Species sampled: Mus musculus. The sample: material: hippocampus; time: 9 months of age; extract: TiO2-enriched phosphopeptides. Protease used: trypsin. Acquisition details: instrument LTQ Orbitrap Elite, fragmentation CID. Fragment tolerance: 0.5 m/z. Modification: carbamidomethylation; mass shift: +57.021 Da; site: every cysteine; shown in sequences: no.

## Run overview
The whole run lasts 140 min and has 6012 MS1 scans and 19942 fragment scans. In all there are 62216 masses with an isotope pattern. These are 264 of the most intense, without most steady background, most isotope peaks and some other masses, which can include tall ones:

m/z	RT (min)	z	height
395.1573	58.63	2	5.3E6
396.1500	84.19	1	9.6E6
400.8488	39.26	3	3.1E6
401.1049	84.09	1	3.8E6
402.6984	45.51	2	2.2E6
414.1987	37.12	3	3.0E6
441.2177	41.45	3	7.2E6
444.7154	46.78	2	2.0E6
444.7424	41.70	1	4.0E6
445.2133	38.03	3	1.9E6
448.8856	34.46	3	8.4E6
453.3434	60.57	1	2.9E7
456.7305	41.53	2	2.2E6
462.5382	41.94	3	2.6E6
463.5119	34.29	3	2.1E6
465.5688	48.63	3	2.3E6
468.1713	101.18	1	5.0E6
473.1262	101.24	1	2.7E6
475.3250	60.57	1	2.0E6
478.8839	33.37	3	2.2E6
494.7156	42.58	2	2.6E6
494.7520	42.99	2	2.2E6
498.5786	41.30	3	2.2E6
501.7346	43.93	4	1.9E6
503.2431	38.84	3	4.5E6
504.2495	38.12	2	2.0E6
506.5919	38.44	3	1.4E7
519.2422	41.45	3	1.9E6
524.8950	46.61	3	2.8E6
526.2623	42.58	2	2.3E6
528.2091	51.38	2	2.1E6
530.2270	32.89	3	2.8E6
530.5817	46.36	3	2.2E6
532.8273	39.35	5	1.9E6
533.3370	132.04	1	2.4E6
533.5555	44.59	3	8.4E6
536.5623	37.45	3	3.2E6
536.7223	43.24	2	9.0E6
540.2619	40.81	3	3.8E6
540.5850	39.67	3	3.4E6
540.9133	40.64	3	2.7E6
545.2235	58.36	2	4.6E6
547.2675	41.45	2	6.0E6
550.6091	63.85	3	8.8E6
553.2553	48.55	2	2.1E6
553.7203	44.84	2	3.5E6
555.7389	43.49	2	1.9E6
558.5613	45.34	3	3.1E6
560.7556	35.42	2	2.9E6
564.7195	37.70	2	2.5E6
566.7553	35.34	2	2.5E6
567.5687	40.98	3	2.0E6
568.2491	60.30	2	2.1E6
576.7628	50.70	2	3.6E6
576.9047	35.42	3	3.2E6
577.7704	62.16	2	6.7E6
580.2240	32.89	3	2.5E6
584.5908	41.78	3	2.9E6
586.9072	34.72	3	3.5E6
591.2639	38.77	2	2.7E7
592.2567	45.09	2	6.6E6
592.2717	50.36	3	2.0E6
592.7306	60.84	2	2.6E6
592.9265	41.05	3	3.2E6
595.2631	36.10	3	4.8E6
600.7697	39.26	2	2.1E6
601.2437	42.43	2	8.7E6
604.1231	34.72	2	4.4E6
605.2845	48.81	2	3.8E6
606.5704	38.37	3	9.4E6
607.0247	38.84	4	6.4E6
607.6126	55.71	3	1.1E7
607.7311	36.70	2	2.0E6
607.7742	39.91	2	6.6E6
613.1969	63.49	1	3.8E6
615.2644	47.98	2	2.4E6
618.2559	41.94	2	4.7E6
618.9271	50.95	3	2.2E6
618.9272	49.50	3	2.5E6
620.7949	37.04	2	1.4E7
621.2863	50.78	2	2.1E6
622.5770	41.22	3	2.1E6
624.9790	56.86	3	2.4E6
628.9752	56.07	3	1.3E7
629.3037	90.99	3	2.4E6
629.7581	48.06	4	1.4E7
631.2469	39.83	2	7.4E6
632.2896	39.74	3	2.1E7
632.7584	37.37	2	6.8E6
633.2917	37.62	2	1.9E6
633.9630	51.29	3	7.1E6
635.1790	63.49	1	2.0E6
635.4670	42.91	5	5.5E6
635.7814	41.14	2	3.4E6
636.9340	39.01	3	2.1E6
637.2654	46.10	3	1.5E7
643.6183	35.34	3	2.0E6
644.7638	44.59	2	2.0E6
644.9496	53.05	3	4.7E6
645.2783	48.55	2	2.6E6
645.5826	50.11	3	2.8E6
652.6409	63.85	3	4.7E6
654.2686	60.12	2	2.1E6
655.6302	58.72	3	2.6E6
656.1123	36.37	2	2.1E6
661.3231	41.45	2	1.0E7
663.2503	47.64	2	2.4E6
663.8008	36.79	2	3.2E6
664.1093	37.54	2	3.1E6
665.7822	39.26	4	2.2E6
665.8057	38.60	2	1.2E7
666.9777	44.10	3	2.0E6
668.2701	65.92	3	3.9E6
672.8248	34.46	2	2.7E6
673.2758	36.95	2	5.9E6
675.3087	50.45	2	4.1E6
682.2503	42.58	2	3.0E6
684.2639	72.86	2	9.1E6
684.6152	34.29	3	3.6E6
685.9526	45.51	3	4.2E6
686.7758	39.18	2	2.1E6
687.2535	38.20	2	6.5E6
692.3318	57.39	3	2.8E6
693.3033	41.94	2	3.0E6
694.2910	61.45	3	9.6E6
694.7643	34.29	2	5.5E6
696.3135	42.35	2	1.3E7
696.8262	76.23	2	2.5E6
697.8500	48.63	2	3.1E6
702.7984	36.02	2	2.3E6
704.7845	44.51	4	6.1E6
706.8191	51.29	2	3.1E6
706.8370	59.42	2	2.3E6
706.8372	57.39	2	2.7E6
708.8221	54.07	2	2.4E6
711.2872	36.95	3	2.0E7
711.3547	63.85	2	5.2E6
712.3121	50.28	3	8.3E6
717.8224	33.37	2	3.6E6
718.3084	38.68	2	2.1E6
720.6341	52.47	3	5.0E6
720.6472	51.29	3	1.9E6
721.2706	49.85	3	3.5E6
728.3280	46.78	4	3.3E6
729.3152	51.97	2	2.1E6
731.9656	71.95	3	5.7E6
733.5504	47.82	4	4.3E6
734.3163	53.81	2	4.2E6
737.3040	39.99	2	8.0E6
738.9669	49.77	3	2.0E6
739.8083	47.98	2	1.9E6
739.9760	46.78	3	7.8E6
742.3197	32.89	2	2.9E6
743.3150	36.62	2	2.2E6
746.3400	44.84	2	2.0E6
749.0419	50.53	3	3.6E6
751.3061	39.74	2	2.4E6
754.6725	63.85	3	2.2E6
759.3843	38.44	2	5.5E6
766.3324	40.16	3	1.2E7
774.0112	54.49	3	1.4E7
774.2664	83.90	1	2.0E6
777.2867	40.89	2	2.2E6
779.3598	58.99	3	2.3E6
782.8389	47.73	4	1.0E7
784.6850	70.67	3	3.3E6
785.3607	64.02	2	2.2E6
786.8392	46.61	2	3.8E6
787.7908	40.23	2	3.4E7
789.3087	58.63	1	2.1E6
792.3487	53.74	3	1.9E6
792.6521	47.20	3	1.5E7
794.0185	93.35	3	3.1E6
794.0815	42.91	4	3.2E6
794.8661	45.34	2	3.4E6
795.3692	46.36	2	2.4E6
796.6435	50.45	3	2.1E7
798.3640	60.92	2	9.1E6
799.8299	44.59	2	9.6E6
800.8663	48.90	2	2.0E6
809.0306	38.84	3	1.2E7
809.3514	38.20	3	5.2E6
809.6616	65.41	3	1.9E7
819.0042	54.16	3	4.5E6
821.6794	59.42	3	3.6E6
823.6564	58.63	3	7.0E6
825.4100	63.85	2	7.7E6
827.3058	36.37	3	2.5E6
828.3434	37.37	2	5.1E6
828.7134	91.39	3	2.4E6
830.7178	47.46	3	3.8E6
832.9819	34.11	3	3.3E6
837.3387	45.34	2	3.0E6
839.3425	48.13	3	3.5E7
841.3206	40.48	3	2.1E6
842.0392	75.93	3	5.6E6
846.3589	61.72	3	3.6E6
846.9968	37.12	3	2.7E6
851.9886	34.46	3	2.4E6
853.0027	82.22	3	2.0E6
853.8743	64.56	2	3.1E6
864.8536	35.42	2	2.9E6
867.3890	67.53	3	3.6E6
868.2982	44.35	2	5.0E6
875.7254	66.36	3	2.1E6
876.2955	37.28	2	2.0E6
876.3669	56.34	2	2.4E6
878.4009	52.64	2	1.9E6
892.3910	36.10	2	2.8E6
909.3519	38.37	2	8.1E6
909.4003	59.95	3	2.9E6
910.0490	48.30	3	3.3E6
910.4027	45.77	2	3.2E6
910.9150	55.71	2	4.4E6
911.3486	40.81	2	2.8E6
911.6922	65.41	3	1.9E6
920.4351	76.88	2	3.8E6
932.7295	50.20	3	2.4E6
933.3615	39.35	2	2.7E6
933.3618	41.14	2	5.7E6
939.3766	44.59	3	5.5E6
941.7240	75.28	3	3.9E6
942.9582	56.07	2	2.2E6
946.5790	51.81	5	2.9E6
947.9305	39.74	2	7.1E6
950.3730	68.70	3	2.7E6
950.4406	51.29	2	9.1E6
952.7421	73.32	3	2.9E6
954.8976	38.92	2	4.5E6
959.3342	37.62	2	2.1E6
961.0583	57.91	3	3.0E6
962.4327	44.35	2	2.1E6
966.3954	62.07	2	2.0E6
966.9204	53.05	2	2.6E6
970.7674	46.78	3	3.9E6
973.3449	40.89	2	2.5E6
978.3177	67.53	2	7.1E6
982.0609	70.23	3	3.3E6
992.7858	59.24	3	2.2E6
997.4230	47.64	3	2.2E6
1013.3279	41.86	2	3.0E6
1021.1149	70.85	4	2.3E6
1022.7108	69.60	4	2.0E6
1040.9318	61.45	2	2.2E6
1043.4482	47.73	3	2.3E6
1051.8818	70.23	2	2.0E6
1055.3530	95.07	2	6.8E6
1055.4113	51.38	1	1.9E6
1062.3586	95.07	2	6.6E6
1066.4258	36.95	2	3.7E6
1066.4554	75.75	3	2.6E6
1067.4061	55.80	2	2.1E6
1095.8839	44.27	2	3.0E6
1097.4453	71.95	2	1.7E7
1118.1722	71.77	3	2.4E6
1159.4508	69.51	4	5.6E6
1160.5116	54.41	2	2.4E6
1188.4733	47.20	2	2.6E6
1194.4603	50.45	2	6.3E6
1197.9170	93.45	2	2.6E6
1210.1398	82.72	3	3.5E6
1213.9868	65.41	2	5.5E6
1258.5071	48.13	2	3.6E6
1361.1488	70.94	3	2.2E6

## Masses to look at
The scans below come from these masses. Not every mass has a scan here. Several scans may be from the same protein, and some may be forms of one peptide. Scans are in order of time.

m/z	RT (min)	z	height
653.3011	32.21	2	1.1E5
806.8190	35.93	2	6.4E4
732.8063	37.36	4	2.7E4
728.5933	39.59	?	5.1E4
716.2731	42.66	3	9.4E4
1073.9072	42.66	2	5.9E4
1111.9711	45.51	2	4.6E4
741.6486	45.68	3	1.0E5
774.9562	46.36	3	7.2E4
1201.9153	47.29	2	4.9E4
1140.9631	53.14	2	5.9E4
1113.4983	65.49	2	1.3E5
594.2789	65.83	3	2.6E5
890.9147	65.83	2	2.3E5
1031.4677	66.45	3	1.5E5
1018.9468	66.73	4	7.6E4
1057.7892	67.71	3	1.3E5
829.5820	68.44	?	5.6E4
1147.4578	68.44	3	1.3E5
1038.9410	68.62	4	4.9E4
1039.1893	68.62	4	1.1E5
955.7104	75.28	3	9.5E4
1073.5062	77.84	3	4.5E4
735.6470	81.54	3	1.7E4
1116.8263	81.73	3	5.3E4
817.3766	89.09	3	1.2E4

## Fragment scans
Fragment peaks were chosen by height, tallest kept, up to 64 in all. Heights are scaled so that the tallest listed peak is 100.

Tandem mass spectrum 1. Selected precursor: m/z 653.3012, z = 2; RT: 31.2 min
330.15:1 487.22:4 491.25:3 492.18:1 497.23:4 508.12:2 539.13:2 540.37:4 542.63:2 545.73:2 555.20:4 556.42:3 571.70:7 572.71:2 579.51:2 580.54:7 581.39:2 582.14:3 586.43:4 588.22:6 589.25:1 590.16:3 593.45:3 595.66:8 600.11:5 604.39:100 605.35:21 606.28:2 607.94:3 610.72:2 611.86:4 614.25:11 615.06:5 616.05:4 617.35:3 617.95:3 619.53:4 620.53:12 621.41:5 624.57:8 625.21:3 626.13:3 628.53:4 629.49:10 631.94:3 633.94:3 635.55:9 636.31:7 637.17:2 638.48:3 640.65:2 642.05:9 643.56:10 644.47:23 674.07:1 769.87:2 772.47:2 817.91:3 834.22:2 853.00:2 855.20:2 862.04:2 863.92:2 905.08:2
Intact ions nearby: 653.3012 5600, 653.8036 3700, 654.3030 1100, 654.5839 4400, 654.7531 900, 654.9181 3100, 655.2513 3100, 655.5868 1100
Fragment assignments:
604.39,precursor-H3PO4++
644.47,precursor-H2O++
620.53,b6-H3PO4
629.49,b5-H2O
588.22,y6
621.41,b6-H3PO4 isotope
589.25,y6 isotope
Matches:
* SHS(ph)VRAPAGTDK [0.50]
* S(ph)HSVRAPAGTDK [0.35]
* another sequence or form [0.15]
Protein: Caskin-1 (Caskin1, Q6P9K8)

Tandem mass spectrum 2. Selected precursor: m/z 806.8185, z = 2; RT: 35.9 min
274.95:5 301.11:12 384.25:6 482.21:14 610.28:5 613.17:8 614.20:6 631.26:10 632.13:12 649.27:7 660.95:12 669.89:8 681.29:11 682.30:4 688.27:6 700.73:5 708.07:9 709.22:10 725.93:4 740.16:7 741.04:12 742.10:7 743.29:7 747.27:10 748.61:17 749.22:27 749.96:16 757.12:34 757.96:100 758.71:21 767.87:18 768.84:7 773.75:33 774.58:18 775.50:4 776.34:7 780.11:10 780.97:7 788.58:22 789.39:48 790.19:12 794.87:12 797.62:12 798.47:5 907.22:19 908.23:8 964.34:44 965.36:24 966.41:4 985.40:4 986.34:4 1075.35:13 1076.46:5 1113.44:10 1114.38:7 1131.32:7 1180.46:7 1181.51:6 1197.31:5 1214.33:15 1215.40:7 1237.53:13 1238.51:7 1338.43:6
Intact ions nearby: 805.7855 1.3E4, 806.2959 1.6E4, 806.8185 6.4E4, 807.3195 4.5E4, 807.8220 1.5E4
Fragment assignments:
757.96,precursor-H3PO4++
964.34,y9
965.36,y9 isotope
907.22,y8
1214.33,b12-H3PO4
482.21,y4
1237.53,y12
1075.35,y10-H2O
301.11,y3
660.95,y13-H2O++
632.13,b6-NH3
797.62,precursor-H2O++
681.29,y6
1113.44,b11-H2O
631.26,b6-H2O
908.23,y8 isotope
669.89,y13++
649.27,b6
1131.32,b11
1180.46,y11
1238.51,y12 isotope
1215.40,b12-H3PO4 isotope
384.25,y4-H3PO4
688.27,b7-H2O
1181.51,y11 isotope
1338.43,y13
610.28,y5
274.95,b2
682.30,y6 isotope
986.34,b10-NH3
985.40,b10-H2O
Matches:
* CNTGSEGPEAQT(ph)PGK [0.99]
Protein: Membrane-associated phosphatidylinositol transfer protein 1 (Pitpnm1, O35954)

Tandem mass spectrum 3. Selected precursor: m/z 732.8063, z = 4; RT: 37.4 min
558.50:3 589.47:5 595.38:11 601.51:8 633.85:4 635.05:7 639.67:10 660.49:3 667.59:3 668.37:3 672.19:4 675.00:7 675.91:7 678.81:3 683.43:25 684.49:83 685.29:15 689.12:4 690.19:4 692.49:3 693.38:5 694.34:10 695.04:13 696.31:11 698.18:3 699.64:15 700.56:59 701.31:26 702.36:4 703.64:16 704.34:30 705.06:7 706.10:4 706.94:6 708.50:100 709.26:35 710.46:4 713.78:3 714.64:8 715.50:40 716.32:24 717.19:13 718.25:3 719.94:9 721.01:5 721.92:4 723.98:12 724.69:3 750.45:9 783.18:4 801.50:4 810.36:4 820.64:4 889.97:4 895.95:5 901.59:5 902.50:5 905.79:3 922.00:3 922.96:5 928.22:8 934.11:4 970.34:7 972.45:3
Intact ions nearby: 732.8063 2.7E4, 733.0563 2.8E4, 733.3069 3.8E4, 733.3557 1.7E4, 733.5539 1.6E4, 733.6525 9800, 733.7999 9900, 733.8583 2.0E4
Fragment assignments:
708.50,precursor-H3PO4++++
715.50,y13++
750.45,b13++
Matches:
* KGS(ph)LDSDNDDEKDPQHSSNATHHADK [0.65]
* KGSLDS(ph)DNDDEKDPQHSSNATHHADK [0.30]
Protein: Anion exchange protein (Slc4a4, E9Q8N8)

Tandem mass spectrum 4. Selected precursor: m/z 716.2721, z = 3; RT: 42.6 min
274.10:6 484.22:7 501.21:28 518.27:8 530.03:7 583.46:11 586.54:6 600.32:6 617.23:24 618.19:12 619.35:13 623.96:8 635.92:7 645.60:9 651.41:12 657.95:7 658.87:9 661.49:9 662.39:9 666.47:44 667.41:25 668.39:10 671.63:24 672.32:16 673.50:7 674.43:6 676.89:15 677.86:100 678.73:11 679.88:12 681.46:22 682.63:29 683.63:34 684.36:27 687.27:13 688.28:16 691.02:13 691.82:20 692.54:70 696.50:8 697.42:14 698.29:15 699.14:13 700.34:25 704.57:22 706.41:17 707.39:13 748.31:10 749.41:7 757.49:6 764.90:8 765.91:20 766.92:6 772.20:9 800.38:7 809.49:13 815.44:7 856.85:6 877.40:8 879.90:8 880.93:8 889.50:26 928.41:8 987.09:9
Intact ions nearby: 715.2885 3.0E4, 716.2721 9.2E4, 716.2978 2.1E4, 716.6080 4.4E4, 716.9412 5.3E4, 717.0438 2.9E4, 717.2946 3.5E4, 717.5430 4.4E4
Fragment assignments:
683.63,precursor-H3PO4+++
682.63,y11++
501.21,y4-NH3
889.50,y14++
700.34,b12++
617.23,b6
765.91,y12++
619.35,y5
809.49,y13++
618.19,b6 isotope
651.41,b12-H3PO4++
583.46,y9++
748.31,y6
987.09,b17++
879.90,b15++
764.90,b13++
518.27,y4
877.40,y7
928.41,b16-H2O++
635.92,b11++
800.38,y13-H2O++
530.03,b5
815.44,b14++
274.10,y2
600.32,b6-NH3
Matches:
* SGPQCSS(ph)PTCQEETEDVR [0.85]
* SGPQCSSPT(ph)CQEETEDVR [0.15]
Protein: Palmdelphin (Palmd, Q9JHU2)

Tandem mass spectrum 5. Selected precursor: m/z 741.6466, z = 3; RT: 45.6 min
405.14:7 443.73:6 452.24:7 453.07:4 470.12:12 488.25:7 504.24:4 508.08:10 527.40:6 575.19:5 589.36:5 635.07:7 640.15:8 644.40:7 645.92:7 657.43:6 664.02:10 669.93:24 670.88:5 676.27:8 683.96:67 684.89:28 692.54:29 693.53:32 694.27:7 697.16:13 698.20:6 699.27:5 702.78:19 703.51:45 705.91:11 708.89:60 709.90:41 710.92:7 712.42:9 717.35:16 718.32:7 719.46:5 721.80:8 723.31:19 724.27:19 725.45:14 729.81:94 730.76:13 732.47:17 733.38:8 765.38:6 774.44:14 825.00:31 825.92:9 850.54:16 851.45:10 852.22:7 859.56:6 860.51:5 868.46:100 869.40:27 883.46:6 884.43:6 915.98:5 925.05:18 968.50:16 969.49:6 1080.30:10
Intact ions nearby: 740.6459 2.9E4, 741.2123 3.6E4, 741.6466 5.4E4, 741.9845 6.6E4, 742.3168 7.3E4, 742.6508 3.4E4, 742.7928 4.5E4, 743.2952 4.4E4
Fragment assignments:
868.46,y15++
683.96,y12++
703.51,y19+++
825.00,y14++
925.05,y16++
968.50,y17++
774.44,y13++
676.27,b7
488.25,b5
575.19,b6
Matches:
* DTASLSTT(ph)PSES(ph)PRAQATSR [0.65]
* DTASLSTT(ph)PS(ph)ESPRAQATSR [0.10]
* DTASLSTT(ph)PSESPRAQATS(ph)R [0.05]
* another sequence or form [0.20]
Protein: Gephyrin (Gphn, Q8BUV3)

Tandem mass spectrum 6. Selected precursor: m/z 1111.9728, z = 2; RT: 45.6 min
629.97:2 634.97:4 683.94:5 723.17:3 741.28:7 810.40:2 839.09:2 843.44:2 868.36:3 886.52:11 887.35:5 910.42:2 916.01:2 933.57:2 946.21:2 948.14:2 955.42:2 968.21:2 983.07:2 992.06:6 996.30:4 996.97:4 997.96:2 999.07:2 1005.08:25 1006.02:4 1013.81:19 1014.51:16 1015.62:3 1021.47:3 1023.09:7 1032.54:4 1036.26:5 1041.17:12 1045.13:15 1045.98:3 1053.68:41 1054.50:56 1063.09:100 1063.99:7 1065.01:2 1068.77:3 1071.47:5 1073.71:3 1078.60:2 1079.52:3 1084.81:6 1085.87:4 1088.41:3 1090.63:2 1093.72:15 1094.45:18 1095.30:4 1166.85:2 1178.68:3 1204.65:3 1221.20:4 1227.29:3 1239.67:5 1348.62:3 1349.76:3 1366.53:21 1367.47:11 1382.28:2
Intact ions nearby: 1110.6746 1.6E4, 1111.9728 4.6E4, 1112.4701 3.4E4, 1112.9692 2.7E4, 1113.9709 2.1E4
Fragment assignments:
1063.09,precursor-H3PO4++
1054.50,y19++
1053.68,y9
1366.53,y12
1041.17,b10
1367.47,y12 isotope
886.52,y8
887.35,y8 isotope
1348.62,y12-H2O
1349.76,y12-H2O isotope
955.42,y9-H3PO4
Matches:
* DTASLS(ph)TTPSES(ph)PRAQATSR [0.35]
* DTASLSTT(ph)PSES(ph)PRAQATSR [0.20]
* DTAS(ph)LSTTPSES(ph)PRAQATSR [0.15]
* another sequence or form [0.30]
Protein: Gephyrin (Gphn, Q8BUV3), if the peptide is right

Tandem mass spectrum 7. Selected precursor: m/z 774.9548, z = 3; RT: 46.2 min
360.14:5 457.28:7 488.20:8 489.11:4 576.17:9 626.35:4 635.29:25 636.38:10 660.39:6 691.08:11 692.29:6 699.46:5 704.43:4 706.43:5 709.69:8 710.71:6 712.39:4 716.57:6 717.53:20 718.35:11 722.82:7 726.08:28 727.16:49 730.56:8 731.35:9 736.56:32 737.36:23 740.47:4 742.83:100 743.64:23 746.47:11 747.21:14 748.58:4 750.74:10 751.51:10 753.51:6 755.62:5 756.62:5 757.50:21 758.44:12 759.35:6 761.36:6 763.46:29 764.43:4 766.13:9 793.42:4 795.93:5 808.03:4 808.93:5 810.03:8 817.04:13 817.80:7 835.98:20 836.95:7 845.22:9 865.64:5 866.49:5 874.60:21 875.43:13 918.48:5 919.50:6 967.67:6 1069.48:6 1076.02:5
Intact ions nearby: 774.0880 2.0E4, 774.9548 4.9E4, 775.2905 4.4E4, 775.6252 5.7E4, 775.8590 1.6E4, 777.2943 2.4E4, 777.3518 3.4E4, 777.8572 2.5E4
Fragment assignments:
635.29,y5
874.60,y16++
835.98,b17-H2O++
817.04,y15++
691.08,b7
636.38,y5 isotope
766.13,b15++
576.17,b6
845.22,b17++
488.20,y4
795.93,b17-H3PO4++
360.14,y3
706.43,y6
793.42,y7
Matches:
* ACSAGEDPNGSDSS(ph)DSAFQNAR [0.35]
* ACSAGEDPNGSDS(ph)SDSAFQNAR [0.25]
* ACSAGEDPNGS(ph)DSSDSAFQNAR [0.20]
* ACSAGEDPNGSDSSDS(ph)AFQNAR [0.10]
Protein: Prickle-like protein 2 (Prickle2, Q80Y24)

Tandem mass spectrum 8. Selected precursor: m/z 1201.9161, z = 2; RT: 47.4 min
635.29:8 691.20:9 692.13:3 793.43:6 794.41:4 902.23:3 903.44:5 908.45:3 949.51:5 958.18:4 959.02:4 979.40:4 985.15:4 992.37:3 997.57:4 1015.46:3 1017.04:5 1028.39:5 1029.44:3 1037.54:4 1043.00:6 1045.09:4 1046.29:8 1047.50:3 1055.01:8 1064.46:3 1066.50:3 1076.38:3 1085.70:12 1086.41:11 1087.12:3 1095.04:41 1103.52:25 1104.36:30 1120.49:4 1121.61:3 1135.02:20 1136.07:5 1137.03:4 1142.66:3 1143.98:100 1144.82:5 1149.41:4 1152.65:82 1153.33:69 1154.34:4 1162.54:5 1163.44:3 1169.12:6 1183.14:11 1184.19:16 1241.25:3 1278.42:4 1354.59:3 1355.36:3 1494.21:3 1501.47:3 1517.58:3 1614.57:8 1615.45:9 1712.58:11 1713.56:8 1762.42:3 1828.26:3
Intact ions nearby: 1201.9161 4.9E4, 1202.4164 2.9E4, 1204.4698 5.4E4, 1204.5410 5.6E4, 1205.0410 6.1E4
Fragment assignments:
1152.65,precursor-H3PO4++
1086.41,y20++
1712.58,y15
1615.45,y14
691.20,b7
635.29,y5
1614.57,y15-H3PO4
1713.56,y15 isotope
793.43,y7
1043.00,y19++
1162.54,y10
1028.39,b11-H3PO4
1037.54,y20-H3PO4++
794.41,y7 isotope
1241.25,b12
1517.58,y14-H3PO4
1064.46,y10-H3PO4
908.45,y8
902.23,b9
692.13,b7 isotope
1501.47,y13
1163.44,y10 isotope
1029.44,b11-H3PO4 isotope
Matches:
* ACSAGEDPNGS(ph)DSS(ph)DSAFQNAR [0.50]
* ACSAGEDPNGS(ph)DS(ph)SDSAFQNAR [0.35]
Protein: Prickle-like protein 2 (Prickle2, Q80Y24)

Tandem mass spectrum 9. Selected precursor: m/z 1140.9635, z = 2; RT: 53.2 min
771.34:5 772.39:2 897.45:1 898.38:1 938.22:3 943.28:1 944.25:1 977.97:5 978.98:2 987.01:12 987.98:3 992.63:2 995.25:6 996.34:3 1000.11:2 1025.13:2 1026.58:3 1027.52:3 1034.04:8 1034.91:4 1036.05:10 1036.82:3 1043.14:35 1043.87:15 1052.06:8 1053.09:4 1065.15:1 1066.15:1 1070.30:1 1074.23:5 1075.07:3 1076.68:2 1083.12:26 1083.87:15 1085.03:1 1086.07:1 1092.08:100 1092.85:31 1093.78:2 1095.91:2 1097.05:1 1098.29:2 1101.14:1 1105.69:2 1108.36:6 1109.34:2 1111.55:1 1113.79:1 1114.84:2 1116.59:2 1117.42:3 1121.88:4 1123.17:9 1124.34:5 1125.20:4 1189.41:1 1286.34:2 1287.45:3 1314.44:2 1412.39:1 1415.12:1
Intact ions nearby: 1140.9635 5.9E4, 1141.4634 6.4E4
Fragment assignments:
1092.08,precursor-H3PO4++
1043.14,b10
987.01,y18-H3PO4++
1036.05,y18++
995.25,y8
771.34,y6
996.34,y8 isotope
772.39,y6 isotope
1412.39,b14-H3PO4
Matches:
* LPSS(ph)SSEMGSQDGS(ph)PLRETR [0.30]
* LPSSS(ph)SEMGSQDGS(ph)PLRETR [0.20]
* LPSSSS(ph)EMGSQDGS(ph)PLRETR [0.15]
* LPS(ph)SSSEMGSQDGS(ph)PLRETR [0.05]
* another sequence or form [0.30]
Protein: Glutathione hydrolase 7 (Ggt7, Q99JP7), if the peptide is right

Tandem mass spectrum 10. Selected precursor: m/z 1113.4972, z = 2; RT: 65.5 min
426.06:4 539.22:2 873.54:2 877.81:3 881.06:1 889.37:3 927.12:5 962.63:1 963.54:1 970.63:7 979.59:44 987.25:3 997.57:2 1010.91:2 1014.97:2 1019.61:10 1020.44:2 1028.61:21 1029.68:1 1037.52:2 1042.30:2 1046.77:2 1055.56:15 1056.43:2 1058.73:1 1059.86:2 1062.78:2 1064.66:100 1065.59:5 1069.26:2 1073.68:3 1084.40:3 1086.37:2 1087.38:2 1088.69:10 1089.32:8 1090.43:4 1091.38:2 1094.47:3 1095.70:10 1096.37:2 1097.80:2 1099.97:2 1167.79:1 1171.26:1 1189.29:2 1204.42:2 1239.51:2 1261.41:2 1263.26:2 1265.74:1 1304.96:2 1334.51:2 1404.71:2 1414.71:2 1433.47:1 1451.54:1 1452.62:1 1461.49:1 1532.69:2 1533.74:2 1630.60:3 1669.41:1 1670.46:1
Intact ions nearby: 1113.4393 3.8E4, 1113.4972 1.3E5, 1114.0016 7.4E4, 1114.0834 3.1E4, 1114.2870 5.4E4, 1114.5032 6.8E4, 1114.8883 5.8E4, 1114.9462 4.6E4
Fragment assignments:
1064.66,precursor-H3PO4++
979.59,y19-H3PO4++ or y18++
1028.61,y19++
1019.61,b11-H2O or y19-H2O++
987.25,y8
1630.60,y15
1084.40,y9-H2O
889.37,y8-H3PO4
1239.51,b13
1189.29,y10
1204.42,y11-H3PO4
1533.74,y15-H3PO4 isotope
1532.69,y15-H3PO4
Matches:
* AVPNVDAGSIISDTERS(ph)DDGK [0.70]
* AVPNVDAGSIISDT(ph)ERSDDGK [0.30]
Protein: Neurobeachin (Nbea, Q9EPN1)

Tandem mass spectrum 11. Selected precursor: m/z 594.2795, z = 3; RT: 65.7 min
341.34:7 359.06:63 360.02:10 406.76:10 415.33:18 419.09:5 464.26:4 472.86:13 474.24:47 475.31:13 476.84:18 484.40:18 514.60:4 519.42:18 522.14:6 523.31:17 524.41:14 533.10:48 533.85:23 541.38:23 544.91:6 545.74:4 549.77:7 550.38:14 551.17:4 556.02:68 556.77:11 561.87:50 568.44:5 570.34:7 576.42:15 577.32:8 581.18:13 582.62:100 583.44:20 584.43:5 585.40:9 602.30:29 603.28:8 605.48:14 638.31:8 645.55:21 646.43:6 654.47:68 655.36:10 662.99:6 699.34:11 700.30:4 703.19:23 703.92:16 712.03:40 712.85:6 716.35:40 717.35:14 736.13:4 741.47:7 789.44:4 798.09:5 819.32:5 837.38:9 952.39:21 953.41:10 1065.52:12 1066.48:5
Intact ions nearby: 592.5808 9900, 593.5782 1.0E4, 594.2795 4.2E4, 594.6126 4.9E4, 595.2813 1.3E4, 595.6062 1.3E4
Fragment assignments:
654.47,b11++
556.02,y14+++
359.06,y3 or y6++
561.87,precursor-H3PO4+++
533.10,b9++
474.24,y4
712.03,b12++
716.35,y6
602.30,y5
541.38,b10-H3PO4++
952.39,b8
645.55,b11-H2O++
484.40,b9-H3PO4++
415.33,y7++
476.84,b8++
523.31,y9++
605.48,b11-H3PO4++
717.35,y6 isotope
475.31,y4 isotope
472.86,y8++
1065.52,b9
699.34,y6-NH3
953.41,b8 isotope
837.38,b7
603.28,y5 isotope
638.31,b6-H3PO4
741.47,y12++
662.99,b12-H3PO4++
798.09,y13++
1066.48,b9 isotope
700.30,y6-NH3 isotope
Matches:
* DALRS(ph)LTDLNQDPSR [0.98]
Protein: Phospholipid phosphatase-related protein type 4 (Plppr4, Q7TME0)

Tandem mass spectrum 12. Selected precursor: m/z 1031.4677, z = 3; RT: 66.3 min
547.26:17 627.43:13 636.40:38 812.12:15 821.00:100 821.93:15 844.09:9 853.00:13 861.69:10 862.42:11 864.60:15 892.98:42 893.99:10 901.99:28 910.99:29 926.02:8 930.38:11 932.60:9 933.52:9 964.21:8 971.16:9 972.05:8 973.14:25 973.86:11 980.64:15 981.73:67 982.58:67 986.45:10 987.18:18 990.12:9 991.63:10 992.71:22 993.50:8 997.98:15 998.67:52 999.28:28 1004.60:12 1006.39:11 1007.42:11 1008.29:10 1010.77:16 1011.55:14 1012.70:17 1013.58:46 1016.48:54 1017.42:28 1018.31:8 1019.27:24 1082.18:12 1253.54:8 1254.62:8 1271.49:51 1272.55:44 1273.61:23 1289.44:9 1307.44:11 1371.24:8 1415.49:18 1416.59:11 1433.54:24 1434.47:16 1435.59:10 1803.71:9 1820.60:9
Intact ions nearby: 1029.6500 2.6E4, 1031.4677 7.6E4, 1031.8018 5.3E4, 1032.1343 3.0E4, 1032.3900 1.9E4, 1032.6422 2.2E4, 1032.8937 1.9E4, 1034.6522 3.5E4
Fragment assignments:
821.00,y16++
1016.48,y9
998.67,precursor-H3PO4+++
1271.49,y12
1272.55,y12 isotope
892.98,y18++
636.40,y12++
910.99,b17++
901.99,b17-H2O++
1017.42,y9 isotope
999.28,b9-H3PO4 or y9-NH3
1433.54,b13-H2O
547.26,y5
1434.47,b13-H2O isotope
864.60,y17++
997.98,y20++
930.38,b8
1307.44,b11
1289.44,b11-H2O
1820.60,b17
1253.54,y12-H2O
1371.24,b26++
Matches:
* EESLAREDS(ph)PLGSPGSQPGTPDEQPVFGK via the M+1 peak [0.70]
* EES(ph)LAREDSPLGSPGSQPGTPDEQPVFGK via the M+1 peak [0.15]
* another sequence or form [0.15]
Protein: Ermin (Ermn, Q5EBJ4)

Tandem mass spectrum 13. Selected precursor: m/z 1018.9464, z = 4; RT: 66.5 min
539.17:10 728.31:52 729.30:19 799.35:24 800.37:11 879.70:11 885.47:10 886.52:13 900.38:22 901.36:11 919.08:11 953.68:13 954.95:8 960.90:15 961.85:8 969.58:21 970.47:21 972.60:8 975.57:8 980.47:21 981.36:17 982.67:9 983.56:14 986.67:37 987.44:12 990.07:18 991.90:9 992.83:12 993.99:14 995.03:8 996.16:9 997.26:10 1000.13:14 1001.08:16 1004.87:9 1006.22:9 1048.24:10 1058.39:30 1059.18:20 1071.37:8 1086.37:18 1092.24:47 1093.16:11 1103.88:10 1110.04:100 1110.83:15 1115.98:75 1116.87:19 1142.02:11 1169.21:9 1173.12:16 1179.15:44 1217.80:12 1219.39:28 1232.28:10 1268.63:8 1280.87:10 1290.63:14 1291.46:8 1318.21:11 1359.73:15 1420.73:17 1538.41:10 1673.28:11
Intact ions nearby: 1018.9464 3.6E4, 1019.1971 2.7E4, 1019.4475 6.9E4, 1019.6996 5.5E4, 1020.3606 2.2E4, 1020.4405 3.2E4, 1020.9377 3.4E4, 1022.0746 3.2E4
Fragment assignments:
728.31,y6
1179.15,y34+++
799.35,y7
900.38,y8
729.30,y6 isotope
990.07,b20++
1142.02,y21++
1673.28,b33++
800.37,y7 isotope
1538.41,b31-H3PO4++
1280.87,b25++ or b26-H3PO4++
1048.24,y19++
539.17,b5
1232.28,b25-H3PO4++
954.95,y17++
Matches:
* ESPPQPPADDGAEEPGSETSDAKST(ph)PTAEDVTAPLVDER [0.45]
* ESPPQPPADDGAEEPGSETSDAKS(ph)TPTAEDVTAPLVDER [0.25]
* ESPPQPPADDGAEEPGSETSDAKSTPT(ph)AEDVTAPLVDER [0.05]
* ESPPQPPADDGAEEPGSETSDAKSTPTAEDVT(ph)APLVDER [0.05]
* another sequence or form [0.20]
Protein: Microtubule-associated protein tau (Mapt, P10637), if the peptide is right

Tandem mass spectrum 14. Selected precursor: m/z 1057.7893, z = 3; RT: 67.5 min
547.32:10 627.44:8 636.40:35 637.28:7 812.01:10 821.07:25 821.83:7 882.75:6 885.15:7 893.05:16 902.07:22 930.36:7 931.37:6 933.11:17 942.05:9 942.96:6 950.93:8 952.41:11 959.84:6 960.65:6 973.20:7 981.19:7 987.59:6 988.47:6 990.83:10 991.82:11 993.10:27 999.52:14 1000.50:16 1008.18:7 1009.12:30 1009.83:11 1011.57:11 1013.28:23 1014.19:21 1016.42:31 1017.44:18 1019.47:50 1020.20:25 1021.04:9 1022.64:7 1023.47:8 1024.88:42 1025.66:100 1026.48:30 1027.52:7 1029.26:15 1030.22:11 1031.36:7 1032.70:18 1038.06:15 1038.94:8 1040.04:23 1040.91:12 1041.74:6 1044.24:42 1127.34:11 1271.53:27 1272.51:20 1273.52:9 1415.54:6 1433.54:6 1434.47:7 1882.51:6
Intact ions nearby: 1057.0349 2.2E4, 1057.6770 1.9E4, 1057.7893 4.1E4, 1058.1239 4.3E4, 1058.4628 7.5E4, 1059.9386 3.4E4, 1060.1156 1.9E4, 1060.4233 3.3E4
Fragment assignments:
1024.88,precursor-H3PO4+++
636.40,y12++
1016.42,y9
1271.53,y12
821.07,y16++
902.07,b17-H3PO4++
1272.51,y12 isotope
1017.44,y9 isotope
933.11,y18++
1029.26,y20-H2O++ or b20-H3PO4++
1038.06,y20++
1127.34,b21++
547.32,y5
990.83,b18-H2O++ or b18-NH3++
812.01,y16-H2O++
942.05,b17-H2O++
930.36,b8
1434.47,b13-H3PO4 isotope
1433.54,b13-H3PO4
Matches:
* EESLAREDS(ph)PLGS(ph)PGSQPGTPDEQPVFGK [0.75]
* EES(ph)LAREDSPLGS(ph)PGSQPGTPDEQPVFGK [0.05]
* another sequence or form [0.20]
Protein: Ermin (Ermn, Q5EBJ4), if the peptide is right

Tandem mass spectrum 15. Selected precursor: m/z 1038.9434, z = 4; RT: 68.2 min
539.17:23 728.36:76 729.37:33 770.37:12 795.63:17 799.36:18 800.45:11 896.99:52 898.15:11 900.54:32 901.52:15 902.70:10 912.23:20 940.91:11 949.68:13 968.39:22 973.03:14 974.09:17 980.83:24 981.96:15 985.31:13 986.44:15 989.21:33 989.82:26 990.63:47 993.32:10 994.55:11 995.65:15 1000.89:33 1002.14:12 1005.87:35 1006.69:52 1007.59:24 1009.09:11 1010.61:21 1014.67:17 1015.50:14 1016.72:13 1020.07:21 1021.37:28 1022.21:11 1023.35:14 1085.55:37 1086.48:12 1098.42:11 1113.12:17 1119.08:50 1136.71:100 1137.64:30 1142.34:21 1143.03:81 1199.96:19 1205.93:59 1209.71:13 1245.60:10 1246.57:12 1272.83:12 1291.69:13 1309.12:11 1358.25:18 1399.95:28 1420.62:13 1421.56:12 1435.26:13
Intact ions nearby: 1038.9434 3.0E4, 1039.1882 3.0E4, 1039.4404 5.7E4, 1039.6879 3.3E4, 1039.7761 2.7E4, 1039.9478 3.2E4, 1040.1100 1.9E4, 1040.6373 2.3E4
Fragment assignments: -
Matches: none found

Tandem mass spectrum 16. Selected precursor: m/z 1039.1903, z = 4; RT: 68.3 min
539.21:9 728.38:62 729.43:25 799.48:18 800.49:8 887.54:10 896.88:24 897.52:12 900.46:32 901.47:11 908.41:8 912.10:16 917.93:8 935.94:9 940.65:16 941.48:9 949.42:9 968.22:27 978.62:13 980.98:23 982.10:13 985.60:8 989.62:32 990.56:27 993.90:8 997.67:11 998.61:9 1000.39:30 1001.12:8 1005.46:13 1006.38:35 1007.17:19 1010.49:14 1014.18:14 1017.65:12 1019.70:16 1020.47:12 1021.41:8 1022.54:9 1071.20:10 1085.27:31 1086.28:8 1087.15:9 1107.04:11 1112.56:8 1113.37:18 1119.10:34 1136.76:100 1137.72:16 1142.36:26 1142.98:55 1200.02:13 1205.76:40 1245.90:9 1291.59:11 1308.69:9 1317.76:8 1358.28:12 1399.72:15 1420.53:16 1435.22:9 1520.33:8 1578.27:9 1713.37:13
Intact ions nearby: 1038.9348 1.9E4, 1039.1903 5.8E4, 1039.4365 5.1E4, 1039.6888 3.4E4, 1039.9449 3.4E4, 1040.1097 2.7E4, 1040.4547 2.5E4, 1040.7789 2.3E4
Fragment assignments:
728.38,y6
1205.76,y34+++
1006.38,a10
900.46,y8
1142.36,y21++
729.43,y6 isotope
980.98,b20-H3PO4++
799.48,y7
1420.53,b14
912.10,y25+++
1713.37,b33++
1358.28,y25-H2O++
901.47,y8 isotope
1291.59,b13
539.21,b5
1520.33,b29++
800.49,y7 isotope
Matches:
* ESPPQPPADDGAEEPGS(ph)ETSDAKST(ph)PTAEDVTAPLVDER via the M+1 peak [0.25]
* ESPPQPPADDGAEEPGS(ph)ETSDAKS(ph)TPTAEDVTAPLVDER via the M+1 peak [0.15]
* ESPPQPPADDGAEEPGS(ph)ETSDAKSTPT(ph)AEDVTAPLVDER via the M+1 peak [0.10]
* ESPPQPPADDGAEEPGSET(ph)SDAKST(ph)PTAEDVTAPLVDER via the M+1 peak [0.05]
* another sequence or form [0.45]
Protein: Microtubule-associated protein tau (Mapt, P10637), if the peptide is right

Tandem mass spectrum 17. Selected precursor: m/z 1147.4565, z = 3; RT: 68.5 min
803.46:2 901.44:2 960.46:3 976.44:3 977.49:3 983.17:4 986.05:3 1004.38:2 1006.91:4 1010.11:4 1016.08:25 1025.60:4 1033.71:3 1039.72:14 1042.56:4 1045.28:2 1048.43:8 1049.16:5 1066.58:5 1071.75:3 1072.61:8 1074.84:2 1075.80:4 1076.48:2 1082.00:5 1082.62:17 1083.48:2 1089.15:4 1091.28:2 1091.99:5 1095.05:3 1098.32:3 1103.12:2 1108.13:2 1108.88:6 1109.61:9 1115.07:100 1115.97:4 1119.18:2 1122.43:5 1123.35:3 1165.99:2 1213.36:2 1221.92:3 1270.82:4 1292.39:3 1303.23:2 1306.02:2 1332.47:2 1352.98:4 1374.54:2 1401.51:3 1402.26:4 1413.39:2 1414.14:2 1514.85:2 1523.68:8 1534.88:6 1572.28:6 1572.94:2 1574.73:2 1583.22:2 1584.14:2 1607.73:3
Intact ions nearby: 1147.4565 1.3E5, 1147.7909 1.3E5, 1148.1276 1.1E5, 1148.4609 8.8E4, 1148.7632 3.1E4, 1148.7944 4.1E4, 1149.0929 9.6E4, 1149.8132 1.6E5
Fragment assignments:
1115.07,precursor-H3PO4+++
1039.72,y27-H3PO4+++
1572.28,y26++
977.49,b9-NH3
1607.73,y27++
1401.51,y23++
1292.39,y11
1583.22,b27++
803.46,y8-H3PO4
Matches:
* LLAPEDVKQS(ph)PDEFCHSDFEDASQGS(ph)DTR [0.35]
* LLAPEDVKQS(ph)PDEFCHSDFEDAS(ph)QGSDTR [0.15]
* LLAPEDVKQSPDEFCHS(ph)DFEDASQGS(ph)DTR [0.15]
* LLAPEDVKQS(ph)PDEFCHSDFEDASQGSDT(ph)R [0.10]
* another sequence or form [0.25]
Protein: BTB/POZ domain-containing protein KCTD16 (Kctd16, Q5DTY9), if the peptide is right

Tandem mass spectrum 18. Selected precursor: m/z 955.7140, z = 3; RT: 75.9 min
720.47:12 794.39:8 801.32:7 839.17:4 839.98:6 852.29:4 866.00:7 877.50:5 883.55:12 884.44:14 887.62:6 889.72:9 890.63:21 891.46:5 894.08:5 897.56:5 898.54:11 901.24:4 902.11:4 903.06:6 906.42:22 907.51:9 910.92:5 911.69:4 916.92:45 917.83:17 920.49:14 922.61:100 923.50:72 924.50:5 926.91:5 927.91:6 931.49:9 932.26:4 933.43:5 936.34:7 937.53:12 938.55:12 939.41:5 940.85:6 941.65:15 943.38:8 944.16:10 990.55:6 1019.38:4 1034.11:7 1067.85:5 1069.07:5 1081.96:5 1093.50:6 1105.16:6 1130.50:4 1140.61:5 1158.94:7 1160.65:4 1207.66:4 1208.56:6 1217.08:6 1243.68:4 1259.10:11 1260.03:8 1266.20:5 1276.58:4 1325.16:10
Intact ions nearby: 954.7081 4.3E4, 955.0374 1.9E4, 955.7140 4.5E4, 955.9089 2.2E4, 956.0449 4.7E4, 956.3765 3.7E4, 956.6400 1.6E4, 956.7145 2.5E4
Fragment assignments: -
Matches: none found

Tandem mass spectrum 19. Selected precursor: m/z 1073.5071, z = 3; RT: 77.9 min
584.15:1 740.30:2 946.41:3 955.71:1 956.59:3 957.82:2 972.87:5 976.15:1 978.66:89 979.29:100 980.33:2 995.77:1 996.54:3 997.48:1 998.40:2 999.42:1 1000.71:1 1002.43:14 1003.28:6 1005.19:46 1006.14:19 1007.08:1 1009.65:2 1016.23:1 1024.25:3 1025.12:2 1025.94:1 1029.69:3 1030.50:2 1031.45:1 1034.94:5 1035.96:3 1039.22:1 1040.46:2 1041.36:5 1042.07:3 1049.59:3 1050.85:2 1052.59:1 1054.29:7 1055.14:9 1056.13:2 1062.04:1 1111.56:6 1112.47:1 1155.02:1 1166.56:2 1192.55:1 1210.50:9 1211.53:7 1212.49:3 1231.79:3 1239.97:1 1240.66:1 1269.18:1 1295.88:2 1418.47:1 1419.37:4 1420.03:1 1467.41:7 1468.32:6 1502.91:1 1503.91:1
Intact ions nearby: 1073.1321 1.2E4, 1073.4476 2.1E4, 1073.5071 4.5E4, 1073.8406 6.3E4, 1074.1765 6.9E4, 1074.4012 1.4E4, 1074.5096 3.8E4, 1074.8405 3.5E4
Fragment assignments:
978.66,y26+++
1005.19,y18++
1002.43,y27+++
1210.50,b11
1211.53,b11 isotope
1467.41,y26++
1111.56,b10
1112.47,b10 isotope
Matches:
* DVAPPMEEEIVPGNDTTS(ph)PKETETTLPIK [0.70]
* DVAPPMEEEIVPGNDTT(ph)SPKETETTLPIK [0.10]
* DVAPPMEEEIVPGNDT(ph)TSPKETETTLPIK [0.05]
* another sequence or form [0.15]
Protein: Microtubule-associated protein 4 (Map4, P27546)

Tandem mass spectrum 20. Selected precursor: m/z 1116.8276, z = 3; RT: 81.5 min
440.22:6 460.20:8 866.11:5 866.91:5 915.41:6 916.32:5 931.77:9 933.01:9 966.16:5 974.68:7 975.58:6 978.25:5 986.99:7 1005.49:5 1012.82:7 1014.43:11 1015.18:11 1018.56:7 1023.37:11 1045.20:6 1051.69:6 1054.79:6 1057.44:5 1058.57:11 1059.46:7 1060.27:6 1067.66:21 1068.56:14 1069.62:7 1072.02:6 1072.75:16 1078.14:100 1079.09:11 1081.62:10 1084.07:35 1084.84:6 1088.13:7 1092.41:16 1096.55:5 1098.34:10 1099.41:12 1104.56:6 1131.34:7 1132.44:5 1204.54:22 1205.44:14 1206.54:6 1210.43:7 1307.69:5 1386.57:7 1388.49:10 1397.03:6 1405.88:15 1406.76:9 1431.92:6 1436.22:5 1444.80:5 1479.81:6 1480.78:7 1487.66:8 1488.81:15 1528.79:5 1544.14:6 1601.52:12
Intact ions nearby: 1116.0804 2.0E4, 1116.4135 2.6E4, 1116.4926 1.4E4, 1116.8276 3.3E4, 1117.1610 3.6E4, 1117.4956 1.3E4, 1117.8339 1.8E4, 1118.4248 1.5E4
Fragment assignments:
1084.07,precursor-H3PO4+++
1204.54,y10
1072.75,b18++
1405.88,y24++
1488.81,b13
1205.44,y10 isotope
1601.52,b27++ or y27-H2O++
1023.37,b18-H3PO4++
1388.49,y12-H3PO4 or b23++
931.77,b16++
1487.66,b26-H3PO4++
1131.34,b10
986.99,y16++
1072.02,b19-H3PO4++
440.22,b4-H3PO4
1444.80,b24++
1132.44,b10 isotope
866.91,b15++
866.11,y14++
Matches:
* KLES(ph)PPPSTNPFLEDETT(ph)PEM(ox)EELALEK via the M+1 peak [0.60]
* KLESPPPS(ph)TNPFLEDETT(ph)PEM(ox)EELALEK via the M+1 peak [0.15]
* KLES(ph)PPPSTNPFLEDET(ph)TPEM(ox)EELALEK via the M+1 peak [0.10]
* KLESPPPST(ph)NPFLEDETT(ph)PEM(ox)EELALEK via the M+1 peak [0.05]
Protein: Vacuolar protein sorting-associated protein 53 homolog (Vps53, Q8CCB4)

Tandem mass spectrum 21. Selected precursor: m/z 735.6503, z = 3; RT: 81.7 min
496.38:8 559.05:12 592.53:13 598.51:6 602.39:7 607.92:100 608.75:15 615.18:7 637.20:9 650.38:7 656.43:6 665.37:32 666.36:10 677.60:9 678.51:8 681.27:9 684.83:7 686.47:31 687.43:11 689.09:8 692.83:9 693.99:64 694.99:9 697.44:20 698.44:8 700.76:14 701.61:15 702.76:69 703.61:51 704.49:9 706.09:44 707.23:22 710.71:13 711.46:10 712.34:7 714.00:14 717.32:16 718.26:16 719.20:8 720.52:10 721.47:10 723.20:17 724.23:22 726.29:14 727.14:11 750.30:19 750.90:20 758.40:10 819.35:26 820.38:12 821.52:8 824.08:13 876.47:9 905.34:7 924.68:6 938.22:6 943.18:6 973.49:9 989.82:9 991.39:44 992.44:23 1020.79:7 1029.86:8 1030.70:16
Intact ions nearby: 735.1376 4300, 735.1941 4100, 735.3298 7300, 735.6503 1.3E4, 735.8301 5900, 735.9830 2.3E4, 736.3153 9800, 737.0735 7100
Fragment assignments:
607.92,y10++
702.76,precursor-H3PO4+++
693.99,y12++
706.09,y6 or b6
991.39,b9
665.37,y11++
819.35,b7
992.44,b9 isotope
750.30,b13++ or y13++
824.08,y14++
820.38,b7 isotope
559.05,b5 or y9++
973.49,b17++
692.83,b12++
496.38,b9++
1020.79,b18-H2O++
602.39,b11++
924.68,b17-H3PO4++
Matches:
* KDEDAFLGDPDT(ph)DPDSFLK [0.98]
Protein: Glutathione hydrolase 7 (Ggt7, Q99JP7)

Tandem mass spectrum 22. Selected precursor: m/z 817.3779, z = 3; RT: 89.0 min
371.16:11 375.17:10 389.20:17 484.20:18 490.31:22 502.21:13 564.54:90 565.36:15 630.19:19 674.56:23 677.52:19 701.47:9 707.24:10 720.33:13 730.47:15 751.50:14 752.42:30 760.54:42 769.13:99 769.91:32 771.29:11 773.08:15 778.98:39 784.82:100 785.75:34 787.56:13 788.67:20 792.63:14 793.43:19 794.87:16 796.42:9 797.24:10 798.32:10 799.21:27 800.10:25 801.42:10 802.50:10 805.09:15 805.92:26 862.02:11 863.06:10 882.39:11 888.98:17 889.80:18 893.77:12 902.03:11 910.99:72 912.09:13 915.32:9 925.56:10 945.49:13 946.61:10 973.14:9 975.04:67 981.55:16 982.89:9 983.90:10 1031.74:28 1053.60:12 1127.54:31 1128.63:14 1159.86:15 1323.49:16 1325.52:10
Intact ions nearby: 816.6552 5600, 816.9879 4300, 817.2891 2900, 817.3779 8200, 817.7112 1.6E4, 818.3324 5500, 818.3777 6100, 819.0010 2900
Fragment assignments:
784.82,precursor-H3PO4+++
564.54,y10++
910.99,y16++
975.04,y17++
760.54,y13++
1127.54,y10
1031.74,y18++ or b18++
674.56,y6
490.31,y4
630.19,b5
677.52,y12++
484.20,b4-H2O
389.20,y3 or b3
888.98,b15++
1323.49,b11
1128.63,y10 isotope
787.56,y7
502.21,b4
945.49,b16++
371.16,b3-H2O or y3-H2O
862.02,y16-H3PO4++
882.39,y15++
798.32,b7-NH3
Matches:
* EQMIQGQDS(ph)PEPDQLLATLEK [0.99]
Protein: Serine/threonine-protein phosphatase 6 regulatory subunit 1 (Ppp6r1, Q7TSI3)

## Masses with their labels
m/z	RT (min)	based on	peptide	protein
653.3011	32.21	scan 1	SHS(ph)VRAPAGTDK (site uncertain)	Caskin1
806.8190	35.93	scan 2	CNTGSEGPEAQT(ph)PGK	Pitpnm1
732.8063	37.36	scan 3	KGS(ph)LDSDNDDEKDPQHSSNATHHADK (site uncertain)	Slc4a4
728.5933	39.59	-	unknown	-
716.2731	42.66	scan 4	SGPQCSS(ph)PTCQEETEDVR (site uncertain)	Palmd
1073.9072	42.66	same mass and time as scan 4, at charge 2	SGPQCSS(ph)PTCQEETEDVR (site uncertain)	Palmd
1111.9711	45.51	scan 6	DTASLS(ph)TTPSES(ph)PRAQATSR (only a guess)	Gphn, if the peptide is right
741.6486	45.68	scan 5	DTASLSTT(ph)PSES(ph)PRAQATSR (site uncertain)	Gphn
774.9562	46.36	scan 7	ACSAGEDPNGSDSS(ph)DSAFQNAR (site uncertain)	Prickle2
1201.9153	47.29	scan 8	ACSAGEDPNGS(ph)DSS(ph)DSAFQNAR (site uncertain)	Prickle2
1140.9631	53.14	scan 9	LPSS(ph)SSEMGSQDGS(ph)PLRETR (only a guess)	Ggt7, if the peptide is right
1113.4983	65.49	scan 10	AVPNVDAGSIISDTERS(ph)DDGK (site uncertain)	Nbea
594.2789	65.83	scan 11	DALRS(ph)LTDLNQDPSR	Plppr4
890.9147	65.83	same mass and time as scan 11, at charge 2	DALRS(ph)LTDLNQDPSR	Plppr4
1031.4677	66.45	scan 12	EESLAREDS(ph)PLGSPGSQPGTPDEQPVFGK via the M+1 peak (site uncertain)	Ermn
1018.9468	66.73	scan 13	ESPPQPPADDGAEEPGSETSDAKST(ph)PTAEDVTAPLVDER (only a guess)	Mapt, if the peptide is right
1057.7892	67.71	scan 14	EESLAREDS(ph)PLGS(ph)PGSQPGTPDEQPVFGK (uncertain)	Ermn, if the peptide is right
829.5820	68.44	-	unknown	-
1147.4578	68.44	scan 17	LLAPEDVKQS(ph)PDEFCHSDFEDASQGS(ph)DTR (only a guess)	Kctd16, if the peptide is right
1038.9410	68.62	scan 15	unknown	-
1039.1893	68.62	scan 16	ESPPQPPADDGAEEPGS(ph)ETSDAKST(ph)PTAEDVTAPLVDER via the M+1 peak (only a guess)	Mapt, if the peptide is right
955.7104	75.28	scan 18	unknown	-
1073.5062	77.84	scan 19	DVAPPMEEEIVPGNDTTS(ph)PKETETTLPIK (site uncertain)	Map4
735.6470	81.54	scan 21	KDEDAFLGDPDT(ph)DPDSFLK	Ggt7
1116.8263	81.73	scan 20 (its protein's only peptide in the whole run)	KLES(ph)PPPSTNPFLEDETT(ph)PEM(ox)EELALEK via the M+1 peak (site uncertain)	Vps53 (rests on one peptide)
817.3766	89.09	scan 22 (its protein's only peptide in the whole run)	EQMIQGQDS(ph)PEPDQLLATLEK	Ppp6r1 (rests on one peptide)